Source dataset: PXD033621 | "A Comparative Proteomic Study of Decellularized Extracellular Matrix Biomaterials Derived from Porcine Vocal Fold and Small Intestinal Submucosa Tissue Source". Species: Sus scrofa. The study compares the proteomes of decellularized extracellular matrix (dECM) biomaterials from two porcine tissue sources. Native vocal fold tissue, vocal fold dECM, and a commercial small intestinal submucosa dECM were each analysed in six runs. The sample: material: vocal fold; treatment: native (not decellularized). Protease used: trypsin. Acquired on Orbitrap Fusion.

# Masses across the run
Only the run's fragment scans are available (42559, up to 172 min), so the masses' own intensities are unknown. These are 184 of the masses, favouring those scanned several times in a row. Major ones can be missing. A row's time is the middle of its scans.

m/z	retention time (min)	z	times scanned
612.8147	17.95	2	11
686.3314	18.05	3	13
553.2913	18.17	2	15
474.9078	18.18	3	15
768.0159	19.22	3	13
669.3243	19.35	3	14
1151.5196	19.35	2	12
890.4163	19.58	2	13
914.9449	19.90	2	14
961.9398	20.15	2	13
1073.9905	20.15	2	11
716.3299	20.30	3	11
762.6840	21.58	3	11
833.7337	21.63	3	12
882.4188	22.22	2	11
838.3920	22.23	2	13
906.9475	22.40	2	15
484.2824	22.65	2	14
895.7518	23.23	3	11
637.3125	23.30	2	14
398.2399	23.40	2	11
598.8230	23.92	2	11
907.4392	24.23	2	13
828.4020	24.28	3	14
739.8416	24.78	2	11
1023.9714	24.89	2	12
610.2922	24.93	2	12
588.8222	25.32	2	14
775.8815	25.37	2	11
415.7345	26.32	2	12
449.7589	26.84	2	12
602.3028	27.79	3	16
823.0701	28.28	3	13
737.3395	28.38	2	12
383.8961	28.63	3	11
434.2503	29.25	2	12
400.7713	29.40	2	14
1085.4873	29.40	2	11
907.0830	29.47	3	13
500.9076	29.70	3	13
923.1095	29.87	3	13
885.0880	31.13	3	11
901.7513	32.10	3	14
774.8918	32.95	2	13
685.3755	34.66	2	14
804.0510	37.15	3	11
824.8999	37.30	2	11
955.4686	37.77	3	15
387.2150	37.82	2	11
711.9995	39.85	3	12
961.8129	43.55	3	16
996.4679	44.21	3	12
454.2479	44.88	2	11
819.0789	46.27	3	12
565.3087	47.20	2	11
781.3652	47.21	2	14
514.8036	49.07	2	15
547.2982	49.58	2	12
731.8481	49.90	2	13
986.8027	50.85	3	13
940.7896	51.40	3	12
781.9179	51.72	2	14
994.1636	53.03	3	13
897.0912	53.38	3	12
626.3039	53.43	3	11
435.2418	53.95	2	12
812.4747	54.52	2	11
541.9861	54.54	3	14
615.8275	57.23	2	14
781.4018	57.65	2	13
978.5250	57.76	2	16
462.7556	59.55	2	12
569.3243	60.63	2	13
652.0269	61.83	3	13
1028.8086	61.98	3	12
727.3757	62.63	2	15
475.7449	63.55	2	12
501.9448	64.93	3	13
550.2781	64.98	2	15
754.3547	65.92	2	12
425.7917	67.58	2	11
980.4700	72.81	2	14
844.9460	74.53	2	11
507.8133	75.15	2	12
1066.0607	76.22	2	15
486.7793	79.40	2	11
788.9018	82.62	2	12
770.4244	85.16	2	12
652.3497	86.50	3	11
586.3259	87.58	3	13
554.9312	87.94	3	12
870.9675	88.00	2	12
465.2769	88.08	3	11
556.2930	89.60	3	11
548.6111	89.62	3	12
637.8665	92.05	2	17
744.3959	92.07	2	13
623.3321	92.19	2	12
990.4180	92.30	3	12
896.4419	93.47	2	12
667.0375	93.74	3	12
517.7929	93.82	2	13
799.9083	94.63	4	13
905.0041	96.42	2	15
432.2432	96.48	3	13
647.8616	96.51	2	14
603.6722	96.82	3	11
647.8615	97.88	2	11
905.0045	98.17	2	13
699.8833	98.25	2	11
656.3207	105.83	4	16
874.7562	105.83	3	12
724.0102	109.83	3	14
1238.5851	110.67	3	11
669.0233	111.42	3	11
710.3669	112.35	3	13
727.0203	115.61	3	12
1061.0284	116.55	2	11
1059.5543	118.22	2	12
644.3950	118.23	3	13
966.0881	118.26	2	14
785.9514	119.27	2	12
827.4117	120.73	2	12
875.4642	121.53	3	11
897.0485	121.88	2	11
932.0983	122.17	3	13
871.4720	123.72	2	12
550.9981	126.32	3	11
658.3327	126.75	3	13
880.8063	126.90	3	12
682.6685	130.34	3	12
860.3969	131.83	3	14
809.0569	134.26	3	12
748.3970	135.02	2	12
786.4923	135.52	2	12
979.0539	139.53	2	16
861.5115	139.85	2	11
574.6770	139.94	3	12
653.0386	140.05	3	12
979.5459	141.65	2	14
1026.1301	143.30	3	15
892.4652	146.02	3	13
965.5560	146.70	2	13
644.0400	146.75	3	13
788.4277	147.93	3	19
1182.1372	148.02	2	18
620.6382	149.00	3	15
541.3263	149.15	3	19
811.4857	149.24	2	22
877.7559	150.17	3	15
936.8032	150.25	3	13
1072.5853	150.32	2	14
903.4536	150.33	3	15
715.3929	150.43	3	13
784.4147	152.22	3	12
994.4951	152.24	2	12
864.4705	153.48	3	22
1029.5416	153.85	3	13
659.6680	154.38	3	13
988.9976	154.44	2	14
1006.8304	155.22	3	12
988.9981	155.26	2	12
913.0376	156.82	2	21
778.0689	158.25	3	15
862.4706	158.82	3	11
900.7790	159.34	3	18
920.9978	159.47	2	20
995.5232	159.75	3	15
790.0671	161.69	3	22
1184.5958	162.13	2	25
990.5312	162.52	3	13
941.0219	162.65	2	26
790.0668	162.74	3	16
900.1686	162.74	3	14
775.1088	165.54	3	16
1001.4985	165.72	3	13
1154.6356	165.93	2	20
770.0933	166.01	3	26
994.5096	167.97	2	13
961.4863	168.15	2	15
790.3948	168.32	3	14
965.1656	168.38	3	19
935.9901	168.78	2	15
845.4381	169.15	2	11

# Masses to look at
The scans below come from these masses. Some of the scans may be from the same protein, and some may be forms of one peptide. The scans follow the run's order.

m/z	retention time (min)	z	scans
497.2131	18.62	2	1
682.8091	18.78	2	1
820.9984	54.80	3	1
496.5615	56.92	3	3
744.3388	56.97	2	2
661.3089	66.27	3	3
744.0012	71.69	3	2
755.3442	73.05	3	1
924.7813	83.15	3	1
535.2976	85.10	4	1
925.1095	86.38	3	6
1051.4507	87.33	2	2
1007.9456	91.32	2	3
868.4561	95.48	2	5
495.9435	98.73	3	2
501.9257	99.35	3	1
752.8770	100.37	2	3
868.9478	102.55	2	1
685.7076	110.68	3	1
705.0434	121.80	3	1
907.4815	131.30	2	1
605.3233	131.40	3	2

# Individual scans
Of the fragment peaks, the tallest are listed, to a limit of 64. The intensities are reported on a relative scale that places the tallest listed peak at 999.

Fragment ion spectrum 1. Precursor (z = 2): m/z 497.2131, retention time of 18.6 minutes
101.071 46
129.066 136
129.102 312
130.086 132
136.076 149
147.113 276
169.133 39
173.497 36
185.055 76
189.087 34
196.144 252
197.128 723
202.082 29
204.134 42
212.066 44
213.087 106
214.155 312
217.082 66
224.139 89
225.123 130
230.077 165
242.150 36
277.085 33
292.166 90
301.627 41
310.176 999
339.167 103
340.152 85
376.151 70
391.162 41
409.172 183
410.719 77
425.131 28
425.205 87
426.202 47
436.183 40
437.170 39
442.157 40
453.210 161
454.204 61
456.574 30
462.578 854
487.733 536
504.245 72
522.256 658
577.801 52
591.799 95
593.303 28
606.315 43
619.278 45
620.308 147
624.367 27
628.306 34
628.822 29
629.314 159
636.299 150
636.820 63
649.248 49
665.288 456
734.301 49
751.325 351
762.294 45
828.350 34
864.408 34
Identified fragments: 277.085 y2 +PC[Carboxymethyl], 504.245 y4 +VK, 619.278 y5 +D, 217.082 b2 +TD, 301.627 y5-NH3 2+, 189.087 a2
Candidates, best first:
- TDASDVKPC[Carboxymethyl] (0.90)
Protein: Beta-2-glycoprotein 1 (APOH, A0A8D1VIU0)
Probable second peptide in the scan: QIDNPDYK (2+, m/z 496.74): 147.113 y1, 242.150 b2, 310.176 y2, 425.205 y3, 522.256 y4, 636.299 y5, 751.325 y6, 864.408 y7

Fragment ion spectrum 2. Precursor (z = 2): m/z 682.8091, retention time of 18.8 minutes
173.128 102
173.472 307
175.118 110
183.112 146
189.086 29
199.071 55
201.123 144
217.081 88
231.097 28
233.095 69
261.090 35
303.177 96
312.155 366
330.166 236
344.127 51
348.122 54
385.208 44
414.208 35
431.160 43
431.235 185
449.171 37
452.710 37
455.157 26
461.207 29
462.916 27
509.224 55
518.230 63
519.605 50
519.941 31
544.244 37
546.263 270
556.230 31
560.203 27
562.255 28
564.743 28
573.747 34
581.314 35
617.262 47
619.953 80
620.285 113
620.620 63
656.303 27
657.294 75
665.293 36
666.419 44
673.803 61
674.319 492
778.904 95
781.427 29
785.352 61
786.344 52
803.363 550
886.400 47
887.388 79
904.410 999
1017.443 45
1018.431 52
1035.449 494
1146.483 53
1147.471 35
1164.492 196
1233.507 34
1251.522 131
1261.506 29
Identified fragments: 175.118 y1 +R, 303.177 y2 +Q, 431.235 y3 +Q, 546.263 y4 +D, 674.319 y5 +Q, 803.363 y6 +E, 904.410 y7 +T, 452.710 y7 2+, 1035.449 y8 +M, 518.230 y8 2+, 1164.492 y9 +E, 1251.522 y10 +S, 201.123 b2 +LS, 330.166 b3 +E, 461.207 b4 +M, 562.255 b5 +T, 414.208 y3-NH3, 656.303 y5-H2O, 657.294 y5-NH3, 785.352 y6-H2O, 786.344 y6-NH3, 886.400 y7-H2O, 887.388 y7-NH3, 1017.443 y8-H2O, 1018.431 y8-NH3, 509.224 y8-H2O 2+, 1146.483 y9-H2O, 1147.471 y9-NH3, 573.747 y9-H2O 2+, 1233.507 y10-H2O, 617.262 y10-H2O 2+, 183.112 b2-H2O, 312.155 b3-H2O, 544.244 b5-H2O, 173.128 a2, 673.803 precursor-H2O 2+, 189.086 SE-CO internal, 199.071 SE-H2O internal, 217.081 SE internal, 231.097 TE internal, 233.095 MT internal, 261.090 EM internal, 348.122 SEM internal, 449.171 SEMT internal
Candidates, best first:
- LSEMTEQDQQR (0.99)
Protein: Creatine kinase S-type, mitochondrial (CKMT2, A0A8D0TDG9)

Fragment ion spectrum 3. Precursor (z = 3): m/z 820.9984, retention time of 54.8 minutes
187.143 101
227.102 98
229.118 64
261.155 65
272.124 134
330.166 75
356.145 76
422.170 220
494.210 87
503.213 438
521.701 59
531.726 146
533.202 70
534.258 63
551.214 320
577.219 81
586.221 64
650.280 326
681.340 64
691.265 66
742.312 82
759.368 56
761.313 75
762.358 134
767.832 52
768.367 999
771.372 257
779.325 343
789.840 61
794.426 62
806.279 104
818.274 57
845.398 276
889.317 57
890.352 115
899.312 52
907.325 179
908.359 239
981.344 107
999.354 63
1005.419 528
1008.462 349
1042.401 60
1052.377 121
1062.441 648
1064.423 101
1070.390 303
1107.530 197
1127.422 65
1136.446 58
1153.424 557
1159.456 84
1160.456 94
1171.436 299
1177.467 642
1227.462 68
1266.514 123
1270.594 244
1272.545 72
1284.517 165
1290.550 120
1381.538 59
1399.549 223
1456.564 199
Identified fragments: 261.155 y2 +NK, 422.170 y3 +C[Carboxymethyl], 551.214 y4 +E, 650.280 y5 +V, 779.325 y6 +E, 908.359 y7 +E, 1005.419 y8 +P, 503.213 y8 2+, 1062.441 y9 +G, 531.726 y9 2+, 1177.467 y10 +D, 1290.550 y11 +L, 806.279 b7, 907.325 b8 +T, 1070.390 b9 +Y, 1171.436 b10 +T, 586.221 b10 2+, 1284.517 b11 +L, 1399.549 b12 +D, 1456.564 b13 +G, 533.202 y4-H2O, 761.313 y6-H2O, 890.352 y7-H2O, 494.210 y8-H2O 2+, 1159.456 y10-H2O, 1272.545 y11-H2O, 1136.446 y19-NH3 2+, 889.317 b8-H2O, 1052.377 b9-H2O, 1153.424 b10-H2O, 577.219 b10-H2O 2+, 1266.514 b11-H2O, 1381.538 b12-H2O, 691.265 b12-H2O 2+, 227.102 PE internal, 229.118 LD internal, 330.166 TLD internal, 356.145 PEE internal, 1160.456 y10-H2O isotope
Candidates, best first:
- ATYGC[Carboxymethyl]HDTYTLDGPEEVEC[Carboxymethyl]NK (0.99)
Protein: Beta-2-glycoprotein 1 (APOH, A0A8D1VIU0)

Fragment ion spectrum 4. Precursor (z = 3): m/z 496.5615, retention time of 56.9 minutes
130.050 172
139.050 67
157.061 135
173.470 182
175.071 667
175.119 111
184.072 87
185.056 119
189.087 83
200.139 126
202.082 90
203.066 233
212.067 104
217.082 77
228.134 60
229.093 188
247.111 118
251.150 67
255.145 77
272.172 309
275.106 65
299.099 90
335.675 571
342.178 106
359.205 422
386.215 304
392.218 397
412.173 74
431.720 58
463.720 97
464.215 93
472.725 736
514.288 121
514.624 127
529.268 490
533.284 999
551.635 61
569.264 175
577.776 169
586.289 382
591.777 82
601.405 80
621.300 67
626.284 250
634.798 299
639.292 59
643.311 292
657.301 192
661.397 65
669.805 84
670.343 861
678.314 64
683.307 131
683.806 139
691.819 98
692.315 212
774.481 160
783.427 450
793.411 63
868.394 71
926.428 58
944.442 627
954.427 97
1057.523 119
Identified fragments: 175.119 y1 +R, 272.172 y2 +P, 386.215 y3 +N, 533.284 y4 +F, 670.343 y5 +H, 335.675 y5 2+, 783.427 y6 +L, 392.218 y6 2+, 944.442 y7 +C[Carboxymethyl], 472.725 y7 2+, 1057.523 y8 +L, 529.268 y8 2+, 586.289 y9 2+ +N, 643.311 y10 2+ +N, 203.066 b2 +DS, 255.145 y2-NH3, 464.215 y7-NH3 2+, 577.776 y9-NH3 2+, 634.798 y10-NH3 2+, 678.314 y11-NH3 2+, 185.056 b2-H2O, 299.099 b3-H2O, 175.071 a2, 184.072 SN-H2O internal, 200.139 NL-CO internal, 202.082 SN internal, 228.134 NL internal, 229.093 NN internal, 247.111 LC[Carboxymethyl]-CO internal, 251.150 LH internal, 275.106 LC[Carboxymethyl] internal, 342.178 NNL internal
Candidates, best first:
- DSNNLC[Carboxymethyl]LHFNPR (0.99)
Protein: Galectin-1 (LGALS1, Q49I35)

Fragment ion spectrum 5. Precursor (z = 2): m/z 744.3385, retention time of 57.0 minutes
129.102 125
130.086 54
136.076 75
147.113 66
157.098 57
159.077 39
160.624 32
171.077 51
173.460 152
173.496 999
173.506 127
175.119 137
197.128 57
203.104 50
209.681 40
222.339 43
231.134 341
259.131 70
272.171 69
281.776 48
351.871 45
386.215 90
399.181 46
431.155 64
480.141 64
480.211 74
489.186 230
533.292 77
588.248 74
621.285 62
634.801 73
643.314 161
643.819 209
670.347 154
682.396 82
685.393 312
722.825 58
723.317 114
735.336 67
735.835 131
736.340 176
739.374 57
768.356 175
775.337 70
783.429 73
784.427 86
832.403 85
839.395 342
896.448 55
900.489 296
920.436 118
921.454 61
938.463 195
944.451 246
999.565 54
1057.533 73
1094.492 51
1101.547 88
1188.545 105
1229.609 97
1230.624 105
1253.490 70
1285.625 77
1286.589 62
The same neutral mass as scan 4, at another charge and at about the same time. The peaks in common include scan 4's y2, y3, y4, y5, y6, y7, y8 and y10 2+.
Identified fragments: 175.119 y1 +R, 272.171 y2 +P, 386.215 y3 +N, 533.292 y4 +F, 670.347 y5 +H, 783.429 y6 +L, 944.451 y7 +C[Carboxymethyl], 1057.533 y8 +L, 1285.625 y10 +NN, 643.314 y10 2+, 431.155 b4, 634.801 y10-NH3 2+, 735.336 precursor-H2O 2+, 735.835 precursor-NH3 2+, 643.819 y10 2+ isotope, 736.340 precursor-NH3 2+ isotope
Candidates, best first:
- DSNNLC[Carboxymethyl]LHFNPR (0.99)
Protein: Galectin-1 (LGALS1, Q49I35)

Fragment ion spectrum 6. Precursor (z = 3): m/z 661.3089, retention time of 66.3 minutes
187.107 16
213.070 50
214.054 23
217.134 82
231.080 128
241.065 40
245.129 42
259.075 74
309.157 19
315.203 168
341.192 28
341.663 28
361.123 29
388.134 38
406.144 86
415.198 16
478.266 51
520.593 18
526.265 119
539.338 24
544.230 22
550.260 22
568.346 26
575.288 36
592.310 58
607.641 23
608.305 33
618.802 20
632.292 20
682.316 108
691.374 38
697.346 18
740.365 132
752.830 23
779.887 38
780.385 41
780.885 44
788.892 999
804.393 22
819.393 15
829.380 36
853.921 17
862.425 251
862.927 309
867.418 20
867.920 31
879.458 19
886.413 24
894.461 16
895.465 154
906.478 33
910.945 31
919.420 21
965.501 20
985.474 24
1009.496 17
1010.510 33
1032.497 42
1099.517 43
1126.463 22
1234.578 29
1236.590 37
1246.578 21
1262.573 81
Identified fragments: 315.203 y3 +PAK, 478.266 y4 +Y, 592.310 y5 +N, 691.374 y6 +V, 895.465 y8 +GF, 1236.590 y11 +PEN[Deamidated], 618.802 y11 2+, 740.365 y13 2+ +SR, 788.892 y14 2+ +P, 526.265 y14 3+, 862.425 y15 2+ +F, 910.945 y16 2+ +P, 607.641 y16 3+, 259.075 b2 +C[Carboxymethyl]P, 406.144 b3 +F, 544.230 b9 2+, 752.830 b13 2+, 575.288 y5-NH3, 779.887 y14-H2O 2+, 780.385 y14-NH3 2+, 241.065 b2-H2O, 388.134 b3-H2O, 1126.463 b10-H2O, 231.080 a2, 217.134 PF-CO internal, 245.129 PF internal, 341.192 PSR internal, 682.316 PSRPEN[Deamidated] internal, 780.885 y14-NH3 2+ isotope, 862.927 y15 2+ isotope
Candidates, best first:
- C[Carboxymethyl]PFPSRPEN[Deamidated]GFVNYPAK (0.98)
Protein: a variant or close relative of Beta-2-glycoprotein 1 (APOH, A0A8D1VIU0)

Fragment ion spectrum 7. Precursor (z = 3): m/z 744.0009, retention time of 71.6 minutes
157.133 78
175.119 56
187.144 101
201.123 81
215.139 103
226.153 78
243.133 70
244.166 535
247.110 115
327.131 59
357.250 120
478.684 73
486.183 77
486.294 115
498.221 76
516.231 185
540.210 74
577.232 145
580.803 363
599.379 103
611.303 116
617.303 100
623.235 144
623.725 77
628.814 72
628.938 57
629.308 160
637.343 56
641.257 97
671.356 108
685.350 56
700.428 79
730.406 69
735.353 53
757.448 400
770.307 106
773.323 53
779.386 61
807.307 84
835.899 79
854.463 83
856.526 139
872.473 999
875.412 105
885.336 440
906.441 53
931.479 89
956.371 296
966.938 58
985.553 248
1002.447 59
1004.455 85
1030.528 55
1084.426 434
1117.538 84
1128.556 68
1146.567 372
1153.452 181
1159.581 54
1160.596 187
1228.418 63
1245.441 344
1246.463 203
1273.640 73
Identified fragments: 244.166 y2 +PK, 357.250 y3 +I, 486.294 y4 +E, 599.379 y5 +I, 700.428 y6 +T, 757.448 y7 +G, 872.473 y8 +D, 985.553 y9 +I, 1146.567 y10 +C[Carboxymethyl], 540.210 b4, 641.257 b5 +T, 770.307 b6 +E, 885.336 b7 +D, 956.371 b8 +A, 478.684 b8 2+, 1084.426 b9 +Q, 1245.441 b10 +C[Carboxymethyl], 623.235 b10 2+, 226.153 y2-H2O, 854.463 y8-H2O, 1128.556 y10-H2O, 628.814 y11-H2O 2+, 629.308 y11-NH3 2+, 1228.418 b10-NH3, 807.307 b14-H2O 2+, 187.144 TI-CO internal, 215.139 TI internal, 243.133 IE internal
Candidates, best first:
- KC[Carboxymethyl]SYTEDAQC[Carboxymethyl]IDGTIEIPK (0.99)
Protein: Beta-2-glycoprotein 1 (APOH, A0A8D1VIU0)

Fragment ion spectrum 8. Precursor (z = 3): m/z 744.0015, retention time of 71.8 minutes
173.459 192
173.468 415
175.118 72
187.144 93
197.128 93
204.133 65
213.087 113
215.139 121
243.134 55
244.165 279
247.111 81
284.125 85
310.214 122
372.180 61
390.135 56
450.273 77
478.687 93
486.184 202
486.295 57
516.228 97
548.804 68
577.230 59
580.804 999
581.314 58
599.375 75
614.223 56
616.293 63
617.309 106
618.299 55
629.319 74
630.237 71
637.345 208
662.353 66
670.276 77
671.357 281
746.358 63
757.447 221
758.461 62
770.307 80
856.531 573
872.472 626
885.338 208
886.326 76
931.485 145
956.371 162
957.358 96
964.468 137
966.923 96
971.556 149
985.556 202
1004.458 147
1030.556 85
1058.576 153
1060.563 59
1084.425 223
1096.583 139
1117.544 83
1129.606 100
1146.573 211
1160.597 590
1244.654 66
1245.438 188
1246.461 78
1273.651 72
Same precursor as scan 7 and at about the same time. Recurring here: that scan's b10, y2, y4, y5, y7, y8, y9 and y10.
Identified fragments: 244.165 y2 +PK, 486.295 y4 +EI, 599.375 y5 +I, 757.447 y7 +GT, 872.472 y8 +D, 985.556 y9 +I, 1146.573 y10 +C[Carboxymethyl], 770.307 b6, 885.338 b7 +D, 956.371 b8 +A, 478.687 b8 2+, 1084.425 b9 +Q, 1245.438 b10 +C[Carboxymethyl], 614.223 b10-H2O 2+, 390.135 C[Carboxymethyl]ID internal
Candidates, best first:
- KC[Carboxymethyl]SYTEDAQC[Carboxymethyl]IDGTIEIPK (0.99)
Protein: Beta-2-glycoprotein 1 (APOH, A0A8D1VIU0)
Probable second peptide in the scan: GSPDASDPPLVFVGK (2+, m/z 743.38): 204.133 y2, 450.273 y4, 630.237 b7, 856.531 y8, 971.556 y9, 1244.654 y12

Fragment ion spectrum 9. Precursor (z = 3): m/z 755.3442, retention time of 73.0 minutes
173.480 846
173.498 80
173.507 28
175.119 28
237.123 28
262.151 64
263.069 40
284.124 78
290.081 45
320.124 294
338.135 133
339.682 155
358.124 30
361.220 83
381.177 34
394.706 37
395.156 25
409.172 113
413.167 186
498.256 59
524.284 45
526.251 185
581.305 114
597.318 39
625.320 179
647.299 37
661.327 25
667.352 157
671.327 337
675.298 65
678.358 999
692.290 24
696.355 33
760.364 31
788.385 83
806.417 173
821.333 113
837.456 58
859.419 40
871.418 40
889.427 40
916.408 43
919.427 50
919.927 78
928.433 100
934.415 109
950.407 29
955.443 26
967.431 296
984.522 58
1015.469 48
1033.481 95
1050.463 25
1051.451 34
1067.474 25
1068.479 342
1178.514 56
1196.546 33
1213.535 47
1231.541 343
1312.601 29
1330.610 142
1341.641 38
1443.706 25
Identified fragments: 175.119 y1 +R, 262.151 y2 +S, 361.220 y3 +V, 524.284 y4 +Y, 581.305 y5 +G, 678.358 y6 +P, 339.682 y6 2+, 806.417 y7 +Q, 967.431 y8 +C[Carboxymethyl], 1068.479 y9 +T, 1231.541 y10 +Y, 1330.610 y11 +V, 1443.706 y12 +I, 928.433 y16 2+, 338.135 b3 +SSY, 409.172 b4 +A, 692.290 b7 +PGE, 821.333 b8 +E, 934.415 b9 +I, 1033.481 b10 +V, 1196.546 b11 +Y, 661.327 y6-NH3, 394.706 y7-H2O 2+, 950.407 y8-NH3, 1050.463 y9-H2O, 1051.451 y9-NH3, 1213.535 y10-H2O, 1312.601 y11-H2O, 919.427 y16-H2O 2+, 955.443 y17-NH3 2+, 320.124 b3-H2O, 916.408 b9-H2O, 1015.469 b10-H2O, 381.177 a4, 263.069 TC[Carboxymethyl] internal, 284.124 PGE internal, 290.081 C[Carboxymethyl]Q internal, 413.167 PGEE internal, 526.251 PGEEI internal, 625.320 PGEEIV internal, 919.927 y16-H2O 2+ isotope
Candidates, best first:
- SSYAPGEEIVYTC[Carboxymethyl]QPGYVSR (0.99)
Protein: Beta-2-glycoprotein 1 (APOH, A0A8D1VIU0)

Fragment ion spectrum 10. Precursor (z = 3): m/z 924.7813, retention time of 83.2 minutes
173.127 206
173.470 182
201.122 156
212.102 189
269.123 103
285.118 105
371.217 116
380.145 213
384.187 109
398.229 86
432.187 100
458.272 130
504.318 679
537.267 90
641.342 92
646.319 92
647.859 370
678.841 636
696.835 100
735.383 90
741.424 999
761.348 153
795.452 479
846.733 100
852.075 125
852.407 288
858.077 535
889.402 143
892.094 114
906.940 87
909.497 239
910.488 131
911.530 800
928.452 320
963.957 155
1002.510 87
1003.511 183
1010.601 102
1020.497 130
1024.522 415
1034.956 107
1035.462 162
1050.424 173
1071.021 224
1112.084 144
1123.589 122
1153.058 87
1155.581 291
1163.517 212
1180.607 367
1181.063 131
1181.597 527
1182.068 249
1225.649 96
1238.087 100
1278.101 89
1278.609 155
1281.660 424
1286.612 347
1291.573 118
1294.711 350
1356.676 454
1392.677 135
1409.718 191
Identified fragments: 504.318 y4, 795.452 y7 +PGH, 398.229 y7 2+, 909.497 y8 +N, 1024.522 y9 +D, 1123.589 y10 +V, 1180.607 y11 +G, 1281.660 y12 +T, 1409.718 y13 +Q, 963.957 y17 2+, 1020.497 y18 2+ +L, 1071.021 y19 2+ +T, 1181.063 y21 2+ +GY, 1238.087 y22 2+ +N, 1286.612 y23 2+ +P, 858.077 y23 3+, 201.122 b2 +VT, 1278.101 y23-NH3 2+, 173.127 a2, 269.123 PNG internal, 432.187 PNGY internal, 646.319 PNGYTL internal, 1278.609 y23-NH3 2+ isotope
Candidates, best first:
- VTPNGYTLDQC[Carboxymethyl]IQTGVDNPGHPFIK (0.99)
Protein: Creatine kinase S-type, mitochondrial (CKMT2, A0A8D0TDG9)

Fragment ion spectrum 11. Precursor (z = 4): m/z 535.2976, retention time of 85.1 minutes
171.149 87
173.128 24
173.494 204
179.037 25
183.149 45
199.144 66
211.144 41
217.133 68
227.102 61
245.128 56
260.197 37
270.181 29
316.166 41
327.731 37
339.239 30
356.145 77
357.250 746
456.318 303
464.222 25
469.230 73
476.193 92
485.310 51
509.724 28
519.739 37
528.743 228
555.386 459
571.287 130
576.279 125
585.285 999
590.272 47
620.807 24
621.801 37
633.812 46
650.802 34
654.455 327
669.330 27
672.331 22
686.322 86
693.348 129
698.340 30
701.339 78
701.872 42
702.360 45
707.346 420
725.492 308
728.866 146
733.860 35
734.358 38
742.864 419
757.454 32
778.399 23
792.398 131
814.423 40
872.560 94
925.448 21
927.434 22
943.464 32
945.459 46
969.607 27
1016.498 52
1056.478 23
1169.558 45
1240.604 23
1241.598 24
Identified fragments: 260.197 y2 +LK, 357.250 y3 +P, 456.318 y4 +V, 555.386 y5 +V, 654.455 y6 +V, 327.731 y6 2+, 725.492 y7 +A, 872.560 y8 +F, 969.607 y9 +P, 485.310 y9 2+, 476.193 b4, 701.339 b6 +PK, 927.434 b8 +PE, 464.222 b8 2+, 1056.478 b9 +E, 528.743 b9 2+, 1169.558 b10 +L, 585.285 b10 2+, 633.812 b11 2+ +P, 707.346 b12 2+ +F, 742.864 b13 2+ +A, 792.398 b14 2+ +V, 339.239 y3-H2O, 519.739 b9-H2O 2+, 576.279 b10-H2O 2+, 698.340 b12-H2O 2+, 733.860 b13-H2O 2+, 171.149 VV-CO internal, 183.149 LP-CO internal, 199.144 VV internal, 211.144 LP internal, 217.133 PF-CO internal, 227.102 PE internal, 245.128 PF internal, 270.181 AVV internal, 316.166 PFA internal, 356.145 PEE internal, 469.230 PEEL internal, 734.358 b13-H2O 2+ isotope
Candidates, best first:
- GRTC[Carboxymethyl]PKPEELPFAVVVPLK (0.99)
Protein: Beta-2-glycoprotein 1 (APOH, A0A8D1VIU0)

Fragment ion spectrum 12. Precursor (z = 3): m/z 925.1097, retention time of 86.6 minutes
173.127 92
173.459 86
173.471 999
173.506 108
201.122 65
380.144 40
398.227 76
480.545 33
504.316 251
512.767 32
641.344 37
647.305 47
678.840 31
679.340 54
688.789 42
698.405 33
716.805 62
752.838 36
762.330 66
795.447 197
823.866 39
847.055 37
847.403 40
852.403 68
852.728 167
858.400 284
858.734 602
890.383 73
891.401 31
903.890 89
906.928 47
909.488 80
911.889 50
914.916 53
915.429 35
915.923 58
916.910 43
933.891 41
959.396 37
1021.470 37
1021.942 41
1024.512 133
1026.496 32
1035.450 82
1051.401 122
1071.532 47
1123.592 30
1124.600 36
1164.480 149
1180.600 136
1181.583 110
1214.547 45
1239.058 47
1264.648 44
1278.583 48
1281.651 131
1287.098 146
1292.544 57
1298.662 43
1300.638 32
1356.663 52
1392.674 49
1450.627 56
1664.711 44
Relative to scan 10, the neutral mass is about 0.99 Da heavier. Shared peaks include that scan's y4, y7, y7 2+, y8, y9, y10, y11 and y12. Moved by the same mass, divided by the ion's charge: that scan's y23 2+ to 1287.098, y23 3+ to 858.400.
Identified fragments: 504.316 y4, 698.405 y6 +GH, 795.447 y7 +P, 398.227 y7 2+, 909.488 y8 +N, 1024.512 y9 +D, 512.767 y9 2+, 1123.592 y10 +V, 1180.600 y11 +G, 1281.651 y12 +T, 1287.098 y23 2+, 858.400 y23 3+, 201.122 b2 +VT, 847.403 b8, 1264.648 y12-NH3, 1392.674 y13-NH3, 1278.583 y23-NH3 2+, 173.127 a2, 647.305 PN[Deamidated]GYTL internal, 858.734 y23 3+ isotope, 1124.600 y10 isotope
Candidates, best first:
- VTPN[Deamidated]GYTLDQC[Carboxymethyl]IQTGVDNPGHPFIK (0.65)
- VTPNGYTLDQ[Deamidated]C[Carboxymethyl]IQTGVDNPGHPFIK (0.10)
- VTPNGYTLDQC[Carboxymethyl]IQ[Deamidated]TGVDNPGHPFIK (0.10)
Protein: Creatine kinase S-type, mitochondrial (CKMT2, A0A8D0TDG9)

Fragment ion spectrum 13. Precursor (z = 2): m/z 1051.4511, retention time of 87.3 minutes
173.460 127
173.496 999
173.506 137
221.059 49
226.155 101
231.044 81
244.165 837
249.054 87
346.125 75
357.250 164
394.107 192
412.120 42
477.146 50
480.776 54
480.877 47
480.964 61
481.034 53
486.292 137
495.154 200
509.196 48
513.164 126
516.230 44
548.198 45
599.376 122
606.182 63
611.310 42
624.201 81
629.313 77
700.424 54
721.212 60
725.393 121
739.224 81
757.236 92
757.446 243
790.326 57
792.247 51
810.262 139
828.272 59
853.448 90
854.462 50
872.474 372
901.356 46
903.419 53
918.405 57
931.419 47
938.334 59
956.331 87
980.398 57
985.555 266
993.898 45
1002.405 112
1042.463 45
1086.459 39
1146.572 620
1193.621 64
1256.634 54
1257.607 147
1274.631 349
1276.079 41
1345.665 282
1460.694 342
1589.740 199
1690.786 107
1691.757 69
Against scan 7, the neutral mass is about 128.09 Da lighter. Shared peaks include that scan's y3, y4, y5, y6, y7, y8, y9 and y10. Shifted by that mass: that scan's b4 to 412.120 (b3 here), b5 to 513.164 (b4 here), b7 to 757.236 (b6 here), b8 to 828.272 (b7 here), b9 to 956.331 (b8 here).
Identified fragments: 244.165 y2 +PK, 357.250 y3 +I, 486.292 y4 +E, 599.376 y5 +I, 700.424 y6 +T, 757.446 y7 +G, 872.474 y8 +D, 985.555 y9 +I, 1146.572 y10 +C[Carboxymethyl], 1274.631 y11 +Q, 1345.665 y12 +A, 1460.694 y13 +D, 1589.740 y14 +E, 1690.786 y15 +T, 249.054 b2 +C[Carboxymethyl]S, 412.120 b3 +Y, 513.164 b4 +T, 757.236 b6 +ED, 828.272 b7 +A, 956.331 b8 +Q, 226.155 y2-H2O, 854.462 y8-H2O, 1257.607 y11-NH3, 231.044 b2-H2O, 394.107 b3-H2O, 495.154 b4-H2O, 624.201 b5-H2O, 739.224 b6-H2O, 810.262 b7-H2O, 221.059 a2, 346.125 TED internal
Candidates, best first:
- C[Carboxymethyl]SYTEDAQC[Carboxymethyl]IDGTIEIPK (0.99)
Protein: Beta-2-glycoprotein 1 (APOH, A0A8D1VIU0)

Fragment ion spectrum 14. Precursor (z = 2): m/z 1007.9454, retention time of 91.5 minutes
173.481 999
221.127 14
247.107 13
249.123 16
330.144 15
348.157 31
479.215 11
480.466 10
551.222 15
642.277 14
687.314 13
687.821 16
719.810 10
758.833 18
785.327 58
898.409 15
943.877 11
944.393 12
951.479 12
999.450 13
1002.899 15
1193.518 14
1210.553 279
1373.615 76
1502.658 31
Identified fragments: 551.222 y4, 785.327 y6 +SF, 898.409 y7 +I, 999.450 y8 +T, 1210.553 y10 +PN, 1373.615 y11 +Y, 687.314 y11 2+, 1502.658 y12 +E, 642.277 b5, 1193.518 y10-NH3, 247.107 b2-H2O, 348.157 b3-H2O, 479.215 TTFE internal, 687.821 y11 2+ isotope
Candidates, best first:
- YTTFEYPNTISFTC[Carboxymethyl]NR (0.90)
Protein: Beta-2-glycoprotein 1 (APOH, A0A8D1VIU0)

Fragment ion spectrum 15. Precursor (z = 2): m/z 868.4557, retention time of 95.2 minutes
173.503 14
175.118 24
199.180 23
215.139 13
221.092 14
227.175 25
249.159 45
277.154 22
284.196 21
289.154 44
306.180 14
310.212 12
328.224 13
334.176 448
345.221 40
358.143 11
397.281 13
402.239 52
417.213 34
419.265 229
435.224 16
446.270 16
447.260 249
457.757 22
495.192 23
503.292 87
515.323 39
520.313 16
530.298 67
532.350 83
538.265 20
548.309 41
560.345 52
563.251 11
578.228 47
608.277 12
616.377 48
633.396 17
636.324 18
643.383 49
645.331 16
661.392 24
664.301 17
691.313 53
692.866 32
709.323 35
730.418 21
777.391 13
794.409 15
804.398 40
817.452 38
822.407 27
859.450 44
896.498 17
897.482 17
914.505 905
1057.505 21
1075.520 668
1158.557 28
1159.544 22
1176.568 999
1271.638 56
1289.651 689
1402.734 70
Identified fragments: 175.118 y1 +R, 345.221 y3 +GL, 446.270 y4 +T, 503.292 y5 +G, 616.377 y6 +L, 730.418 y7 +N, 817.452 y8 +S, 914.505 y9 +P, 457.757 y9 2+, 1075.520 y10 +C[Carboxymethyl], 538.265 y10 2+, 1176.568 y11 +T, 1289.651 y12 +L, 645.331 y12 2+, 1402.734 y13 +I, 334.176 b3 +LGY, 447.260 b4 +I, 560.345 b5 +L, 661.392 b6 +T, 822.407 b7 +C[Carboxymethyl], 896.498 y9-H2O, 897.482 y9-NH3, 1057.505 y10-H2O, 1158.557 y11-H2O, 1159.544 y11-NH3, 1271.638 y12-H2O, 636.324 y12-H2O 2+, 692.866 y13-H2O 2+, 643.383 b6-H2O, 804.398 b7-H2O, 306.180 a3, 419.265 a4, 532.350 a5, 633.396 a6, 794.409 a7, 859.450 precursor-H2O 2+, 199.180 IL-CO internal, 215.139 LT internal, 221.092 GY internal, 227.175 IL internal, 249.159 YI-CO internal, 277.154 YI internal, 310.212 ILT-H2O internal, 328.224 ILT internal
Candidates, best first:
- LGYILTC[Carboxymethyl]PSNLGTGLR (0.99)
Protein: Creatine kinase S-type, mitochondrial (CKMT2, A0A8D0TDG9) (or a close relative)

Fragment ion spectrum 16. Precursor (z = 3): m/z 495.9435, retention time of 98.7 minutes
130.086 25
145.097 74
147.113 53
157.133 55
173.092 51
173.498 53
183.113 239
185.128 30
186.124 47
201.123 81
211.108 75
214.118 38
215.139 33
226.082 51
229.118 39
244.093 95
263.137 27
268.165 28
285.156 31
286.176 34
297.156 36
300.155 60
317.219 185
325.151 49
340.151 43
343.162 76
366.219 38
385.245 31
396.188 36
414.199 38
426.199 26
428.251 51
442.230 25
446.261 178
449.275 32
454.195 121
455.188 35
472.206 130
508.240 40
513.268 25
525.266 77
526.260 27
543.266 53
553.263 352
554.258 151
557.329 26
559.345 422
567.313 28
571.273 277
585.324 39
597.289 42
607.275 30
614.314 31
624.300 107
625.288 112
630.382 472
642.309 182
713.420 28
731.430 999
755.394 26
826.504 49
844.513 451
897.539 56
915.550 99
Identified fragments: 147.113 y1 +K, 317.219 y3 +GL, 446.261 y4 +E, 559.345 y5 +L, 630.382 y6 +A, 731.430 y7 +T, 366.219 y7 2+, 844.513 y8 +I, 915.550 y9 +A, 229.118 b2 +EV, 472.206 b4 +EN, 571.273 b5 +V, 642.309 b6 +A, 755.394 b7 +I, 130.086 y1-NH3, 428.251 y4-H2O, 713.420 y7-H2O, 826.504 y8-H2O, 897.539 y9-H2O, 449.275 y9-H2O 2+, 211.108 b2-H2O, 340.151 b3-H2O, 454.195 b4-H2O, 553.263 b5-H2O, 624.300 b6-H2O, 625.288 b6-NH3, 201.123 a2, 614.314 a6, 145.097 TA-CO internal, 157.133 AI-CO internal, 173.092 TA internal, 185.128 AI internal, 186.124 NV-CO internal, 214.118 NV internal, 215.139 IT internal, 226.082 EN-H2O internal, 244.093 EN internal, 268.165 AIT-H2O internal, 285.156 NVA internal, 286.176 AIT internal, 300.155 LEG internal, 325.151 VEN-H2O internal, 343.162 VEN internal, 385.245 VAIT internal, 414.199 ENVA internal, 442.230 VENV internal
Candidates, best first:
- EVENVAITALEGLK (0.99)
Protein: Creatine kinase S-type, mitochondrial (CKMT2, A0A8D0TDG9)

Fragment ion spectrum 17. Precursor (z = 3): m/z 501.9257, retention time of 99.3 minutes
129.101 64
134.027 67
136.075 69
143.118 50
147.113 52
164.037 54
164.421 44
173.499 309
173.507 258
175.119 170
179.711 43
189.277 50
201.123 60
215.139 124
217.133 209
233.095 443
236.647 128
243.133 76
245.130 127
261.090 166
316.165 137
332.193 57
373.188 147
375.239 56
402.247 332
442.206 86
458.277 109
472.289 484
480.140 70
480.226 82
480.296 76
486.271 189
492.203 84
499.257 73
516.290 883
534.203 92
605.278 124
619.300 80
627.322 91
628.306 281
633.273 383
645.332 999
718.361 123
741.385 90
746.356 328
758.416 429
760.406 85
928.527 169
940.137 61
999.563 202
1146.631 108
Identified fragments: 175.119 y1 +R, 402.247 y4 +GAV, 516.290 y5 +N, 645.332 y6 +E, 758.416 y7 +L, 928.527 y9 +GI, 999.563 y10 +A, 1146.631 y11 +F, 261.090 b2 +VC[Carboxymethyl], 633.273 b6, 746.356 b7 +I, 499.257 y5-NH3, 627.322 y6-H2O, 628.306 y6-NH3, 741.385 y7-NH3, 233.095 a2, 605.278 a6, 718.361 a7, 215.139 LE-CO internal, 217.133 PF-CO internal, 243.133 LE internal, 245.130 PF internal, 316.165 PFA internal, 373.188 PFAG internal, 486.271 PFAGI internal
Candidates, best first:
- VC[Carboxymethyl]PFAGILENGAVR (0.99)
Protein: Beta-2-glycoprotein 1 (APOH, A0A8D1VIU0)

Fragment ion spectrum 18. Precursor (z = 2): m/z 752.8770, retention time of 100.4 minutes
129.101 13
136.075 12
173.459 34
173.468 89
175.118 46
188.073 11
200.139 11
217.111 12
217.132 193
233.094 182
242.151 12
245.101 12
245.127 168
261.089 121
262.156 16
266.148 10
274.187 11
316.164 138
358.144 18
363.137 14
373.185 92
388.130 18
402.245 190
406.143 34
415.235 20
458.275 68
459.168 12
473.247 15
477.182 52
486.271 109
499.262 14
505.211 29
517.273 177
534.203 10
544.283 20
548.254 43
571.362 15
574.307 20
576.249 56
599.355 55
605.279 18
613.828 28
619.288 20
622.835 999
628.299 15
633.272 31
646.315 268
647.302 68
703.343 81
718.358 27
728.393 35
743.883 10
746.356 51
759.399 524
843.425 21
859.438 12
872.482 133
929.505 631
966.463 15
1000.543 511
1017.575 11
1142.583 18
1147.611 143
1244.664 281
Relative to scan 17, this peptide measures about 0.98 Da heavier. Recurring here: that scan's b2, b6, b7, y1 and y4. Shifted by that mass: scan 17's y5 to 517.273, y6 to 646.315, y7 to 759.399, y9 to 929.505, y10 to 1000.543.
Identified fragments: 175.118 y1 +R, 274.187 y2 +V, 402.245 y4 +GA, 517.273 y5 +N[Deamidated], 646.315 y6 +E, 759.399 y7 +L, 872.482 y8 +I, 929.505 y9 +G, 1000.543 y10 +A, 1147.611 y11 +F, 574.307 y11 2+, 1244.664 y12 +P, 622.835 y12 2+, 703.343 y13 2+ +C[Carboxymethyl], 261.089 b2 +VC[Carboxymethyl], 358.144 b3 +P, 505.211 b4 +F, 576.249 b5 +A, 633.272 b6 +G, 746.356 b7 +I, 859.438 b8 +L, 628.299 y6-H2O, 613.828 y12-H2O 2+, 233.094 a2, 548.254 a5, 605.279 a6, 718.358 a7, 217.132 PF-CO internal, 242.151 AGI internal, 245.127 PF internal, 316.164 PFA internal, 373.185 PFAG internal, 406.143 C[Carboxymethyl]PF internal, 477.182 C[Carboxymethyl]PFA internal, 486.271 PFAGI internal, 599.355 PFAGIL internal
Candidates, best first:
- VC[Carboxymethyl]PFAGILEN[Deamidated]GAVR (0.99)
Protein: Beta-2-glycoprotein 1 (APOH, A0A8D1VIU0)

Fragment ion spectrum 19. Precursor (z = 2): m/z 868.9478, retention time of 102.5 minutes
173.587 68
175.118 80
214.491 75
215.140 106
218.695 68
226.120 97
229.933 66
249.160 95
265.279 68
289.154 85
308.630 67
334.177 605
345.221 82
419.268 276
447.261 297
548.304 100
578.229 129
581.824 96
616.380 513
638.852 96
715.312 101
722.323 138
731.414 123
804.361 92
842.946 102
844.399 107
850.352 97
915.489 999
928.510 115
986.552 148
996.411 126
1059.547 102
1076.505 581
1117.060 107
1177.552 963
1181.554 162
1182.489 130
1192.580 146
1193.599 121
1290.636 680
Relative to scan 15, this peptide measures about 0.98 Da heavier. Recurring here: scan 15's b3, b4, y1, y3 and y6. Moved by the same mass: scan 15's y7 to 731.414, y9 to 915.489, y10 to 1076.505, y11 to 1177.552, y12 to 1290.636.
Identified fragments: 175.118 y1 +R, 345.221 y3 +GL, 616.380 y6 +LGT, 731.414 y7 +N[Deamidated], 915.489 y9 +PS, 1076.505 y10 +C[Carboxymethyl], 1177.552 y11 +T, 1290.636 y12 +L, 334.177 b3 +LGY, 447.261 b4 +I, 419.268 a4, 215.140 LT internal
Candidates, best first:
- LGYILTC[Carboxymethyl]PSN[Deamidated]LGTGLR (0.99)
Protein: Creatine kinase S-type, mitochondrial (CKMT2, A0A8D0TDG9) (or a close relative)

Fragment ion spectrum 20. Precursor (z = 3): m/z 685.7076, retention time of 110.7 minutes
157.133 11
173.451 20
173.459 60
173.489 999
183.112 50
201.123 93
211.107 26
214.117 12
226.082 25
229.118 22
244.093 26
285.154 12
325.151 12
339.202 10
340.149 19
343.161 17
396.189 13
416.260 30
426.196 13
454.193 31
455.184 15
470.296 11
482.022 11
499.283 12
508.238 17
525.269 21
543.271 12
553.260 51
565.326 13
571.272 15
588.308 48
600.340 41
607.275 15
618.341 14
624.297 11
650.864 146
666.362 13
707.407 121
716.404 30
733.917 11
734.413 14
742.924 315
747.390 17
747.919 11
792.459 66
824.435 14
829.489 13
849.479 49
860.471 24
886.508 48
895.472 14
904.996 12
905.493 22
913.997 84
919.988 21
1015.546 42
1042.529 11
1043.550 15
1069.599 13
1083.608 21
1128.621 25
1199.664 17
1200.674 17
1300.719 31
Relative to scan 16, this peptide measures about 569.29 Da heavier. Recurring here: scan 16's b2 and b5. Shifted by that mass: scan 16's y1 to 716.404 (y7 here), y3 to 886.508 (y9 here), y4 to 1015.546 (y10 here), y6 to 1199.664 (y12 here), y7 to 1300.719 (y13 here).
Identified fragments: 416.260 y4, 588.308 y6 +GD, 716.404 y7 +K, 829.489 y8 +L, 886.508 y9 +G, 1015.546 y10 +E, 1199.664 y12 +AL, 600.340 y12 2+, 1300.719 y13 +T, 650.864 y13 2+, 707.407 y14 2+ +I, 742.924 y15 2+ +A, 792.459 y16 2+ +V, 849.479 y17 2+ +N, 913.997 y18 2+ +E, 229.118 b2 +EV, 571.272 b5 +ENV, 733.917 y15-H2O 2+, 904.996 y18-H2O 2+, 905.493 y18-NH3 2+, 211.107 b2-H2O, 340.149 b3-H2O, 454.193 b4-H2O, 553.260 b5-H2O, 624.297 b6-H2O, 201.123 a2, 214.117 NV internal, 226.082 EN-H2O internal, 244.093 EN internal, 285.154 NVA internal, 325.151 VEN-H2O internal, 343.161 VEN internal, 734.413 y15-H2O 2+ isotope, 1200.674 y12 isotope
Candidates, best first:
- EVENVAITALEGLKGDLAGR (0.99)
Protein: Creatine kinase S-type, mitochondrial (CKMT2, A0A8D0TDG9)

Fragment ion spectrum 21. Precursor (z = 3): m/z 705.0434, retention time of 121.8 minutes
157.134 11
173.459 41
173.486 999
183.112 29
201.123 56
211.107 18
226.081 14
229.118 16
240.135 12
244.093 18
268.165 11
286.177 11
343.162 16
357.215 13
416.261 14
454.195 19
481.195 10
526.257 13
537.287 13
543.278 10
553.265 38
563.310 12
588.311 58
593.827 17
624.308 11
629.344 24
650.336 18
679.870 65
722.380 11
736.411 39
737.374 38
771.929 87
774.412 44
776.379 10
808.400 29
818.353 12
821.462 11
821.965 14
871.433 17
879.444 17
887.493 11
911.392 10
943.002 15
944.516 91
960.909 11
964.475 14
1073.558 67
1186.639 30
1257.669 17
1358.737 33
Compared with scan 20, this peptide measures about 58.01 Da heavier. Shared peaks include scan 20's b2, y4 and y6. Moved by the same mass: scan 20's y7 to 774.412, y8 to 887.493, y9 to 944.516, y10 to 1073.558, y12 to 1257.669.
Identified fragments: 416.261 y4, 588.311 y6 +GD, 774.412 y7 +K[Carboxymethyl], 887.493 y8 +L, 944.516 y9 +G, 1073.558 y10 +E, 537.287 y10 2+, 1186.639 y11 +L, 593.827 y11 2+, 1257.669 y12 +A, 629.344 y12 2+, 1358.737 y13 +T, 679.870 y13 2+, 736.411 y14 2+ +I, 771.929 y15 2+ +A, 821.462 y16 2+ +V, 943.002 y18 2+ +EN, 229.118 b2 +EV, 211.107 b2-H2O, 454.195 b4-H2O, 553.265 b5-H2O, 737.374 b7-H2O, 201.123 a2, 268.165 AIT-H2O internal, 286.177 AIT internal, 343.162 VEN internal, 357.215 GLK[Carboxymethyl] internal, 821.965 y16 2+ isotope
Candidates, best first:
- EVENVAITALEGLK[Carboxymethyl]GDLAGR (0.75)
Protein: Creatine kinase S-type, mitochondrial (CKMT2, A0A8D0TDG9), if the peptide is right

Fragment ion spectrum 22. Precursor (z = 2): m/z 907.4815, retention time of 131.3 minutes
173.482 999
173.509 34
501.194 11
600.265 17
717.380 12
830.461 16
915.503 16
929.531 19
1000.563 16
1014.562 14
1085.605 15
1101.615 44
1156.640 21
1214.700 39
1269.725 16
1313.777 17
Identified fragments: 717.380 y6, 830.461 y7 +L, 929.531 y8 +V, 1000.563 y9 +A, 1101.615 y10 +T, 1214.700 y11 +I, 1313.777 y12 +V, 501.194 b5, 600.265 b6 +V
Candidates, best first:
- GDQEAVITAVLDNLEVK (0.90)
Protein: Beta-1,3-galactosyl-O-glycosyl-glycoprotein beta-1,6-N-acetylglucosaminyltransferase 3 (GCNT3, A0A4X1TNM9)
Probable second peptide in the scan: SDGTAILAAVSNIAQNIR (2+, m/z 907.49): 915.503 y8, 1085.605 y10, 1156.640 y11, 1269.725 y12

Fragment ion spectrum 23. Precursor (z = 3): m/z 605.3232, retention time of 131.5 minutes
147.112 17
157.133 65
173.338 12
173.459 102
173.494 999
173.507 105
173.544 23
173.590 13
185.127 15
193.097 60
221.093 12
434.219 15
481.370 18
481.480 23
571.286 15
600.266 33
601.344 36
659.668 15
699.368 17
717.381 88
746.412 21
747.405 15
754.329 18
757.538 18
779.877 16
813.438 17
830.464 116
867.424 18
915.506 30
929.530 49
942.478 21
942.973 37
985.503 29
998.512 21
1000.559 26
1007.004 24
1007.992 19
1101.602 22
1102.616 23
The same neutral mass as scan 22, in a different charge state and at about the same time. Recurring here: scan 22's b6, y6, y7, y8, y9 and y10.
Identified fragments: 147.112 y1 +K, 717.381 y6, 830.464 y7 +L, 929.530 y8 +V, 1000.559 y9 +A, 1101.602 y10 +T, 600.266 b6, 699.368 y6-H2O, 813.438 y7-NH3, 867.424 b9-H2O
Candidates, best first:
- GDQEAVITAVLDNLEVK (0.90)
Protein: Beta-1,3-galactosyl-O-glycosyl-glycoprotein beta-1,6-N-acetylglucosaminyltransferase 3 (GCNT3, A0A4X1TNM9)

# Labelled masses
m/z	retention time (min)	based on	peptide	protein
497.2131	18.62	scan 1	TDASDVKPC[Carboxymethyl]	APOH
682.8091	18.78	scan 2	LSEMTEQDQQR	CKMT2
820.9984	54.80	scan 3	ATYGC[Carboxymethyl]HDTYTLDGPEEVEC[Carboxymethyl]NK	APOH
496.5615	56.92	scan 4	DSNNLC[Carboxymethyl]LHFNPR	LGALS1
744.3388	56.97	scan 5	DSNNLC[Carboxymethyl]LHFNPR	LGALS1
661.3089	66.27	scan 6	C[Carboxymethyl]PFPSRPEN[Deamidated]GFVNYPAK	a variant or close relative of APOH
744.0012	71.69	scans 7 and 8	KC[Carboxymethyl]SYTEDAQC[Carboxymethyl]IDGTIEIPK	APOH
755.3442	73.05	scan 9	SSYAPGEEIVYTC[Carboxymethyl]QPGYVSR	APOH
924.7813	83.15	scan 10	VTPNGYTLDQC[Carboxymethyl]IQTGVDNPGHPFIK	CKMT2
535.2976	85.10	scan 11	GRTC[Carboxymethyl]PKPEELPFAVVVPLK	APOH
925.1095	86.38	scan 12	VTPN[Deamidated]GYTLDQC[Carboxymethyl]IQTGVDNPGHPFIK (site uncertain)	CKMT2
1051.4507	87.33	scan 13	C[Carboxymethyl]SYTEDAQC[Carboxymethyl]IDGTIEIPK	APOH
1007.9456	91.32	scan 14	YTTFEYPNTISFTC[Carboxymethyl]NR	APOH
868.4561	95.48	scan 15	LGYILTC[Carboxymethyl]PSNLGTGLR	CKMT2 (or a close relative)
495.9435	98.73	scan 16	EVENVAITALEGLK	CKMT2
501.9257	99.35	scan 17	VC[Carboxymethyl]PFAGILENGAVR	APOH
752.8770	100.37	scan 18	VC[Carboxymethyl]PFAGILEN[Deamidated]GAVR	APOH
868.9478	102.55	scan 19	LGYILTC[Carboxymethyl]PSN[Deamidated]LGTGLR	CKMT2 (or a close relative)
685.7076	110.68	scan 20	EVENVAITALEGLKGDLAGR	CKMT2
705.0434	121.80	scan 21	EVENVAITALEGLK[Carboxymethyl]GDLAGR (uncertain)	CKMT2, if the peptide is right
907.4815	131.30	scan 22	GDQEAVITAVLDNLEVK	GCNT3
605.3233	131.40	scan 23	GDQEAVITAVLDNLEVK	GCNT3

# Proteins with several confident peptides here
- Scans 1, 3, 6, 7, 8, 9, 11, 13, 14, 17 and 18: 9 peptides of Beta-2-glycoprotein 1 (APOH, A0A8D1VIU0) or of its close relatives.
- Scans 2, 10, 12, 15, 16, 19 and 20: 5 peptides of Creatine kinase S-type, mitochondrial (CKMT2, A0A8D0TDG9). These scans cover residues 156-180, 263-282, 286-296 and 387-402 of its 493 residues. 1 of the peptides could also come from a close relative. Scan 21 may belong here too.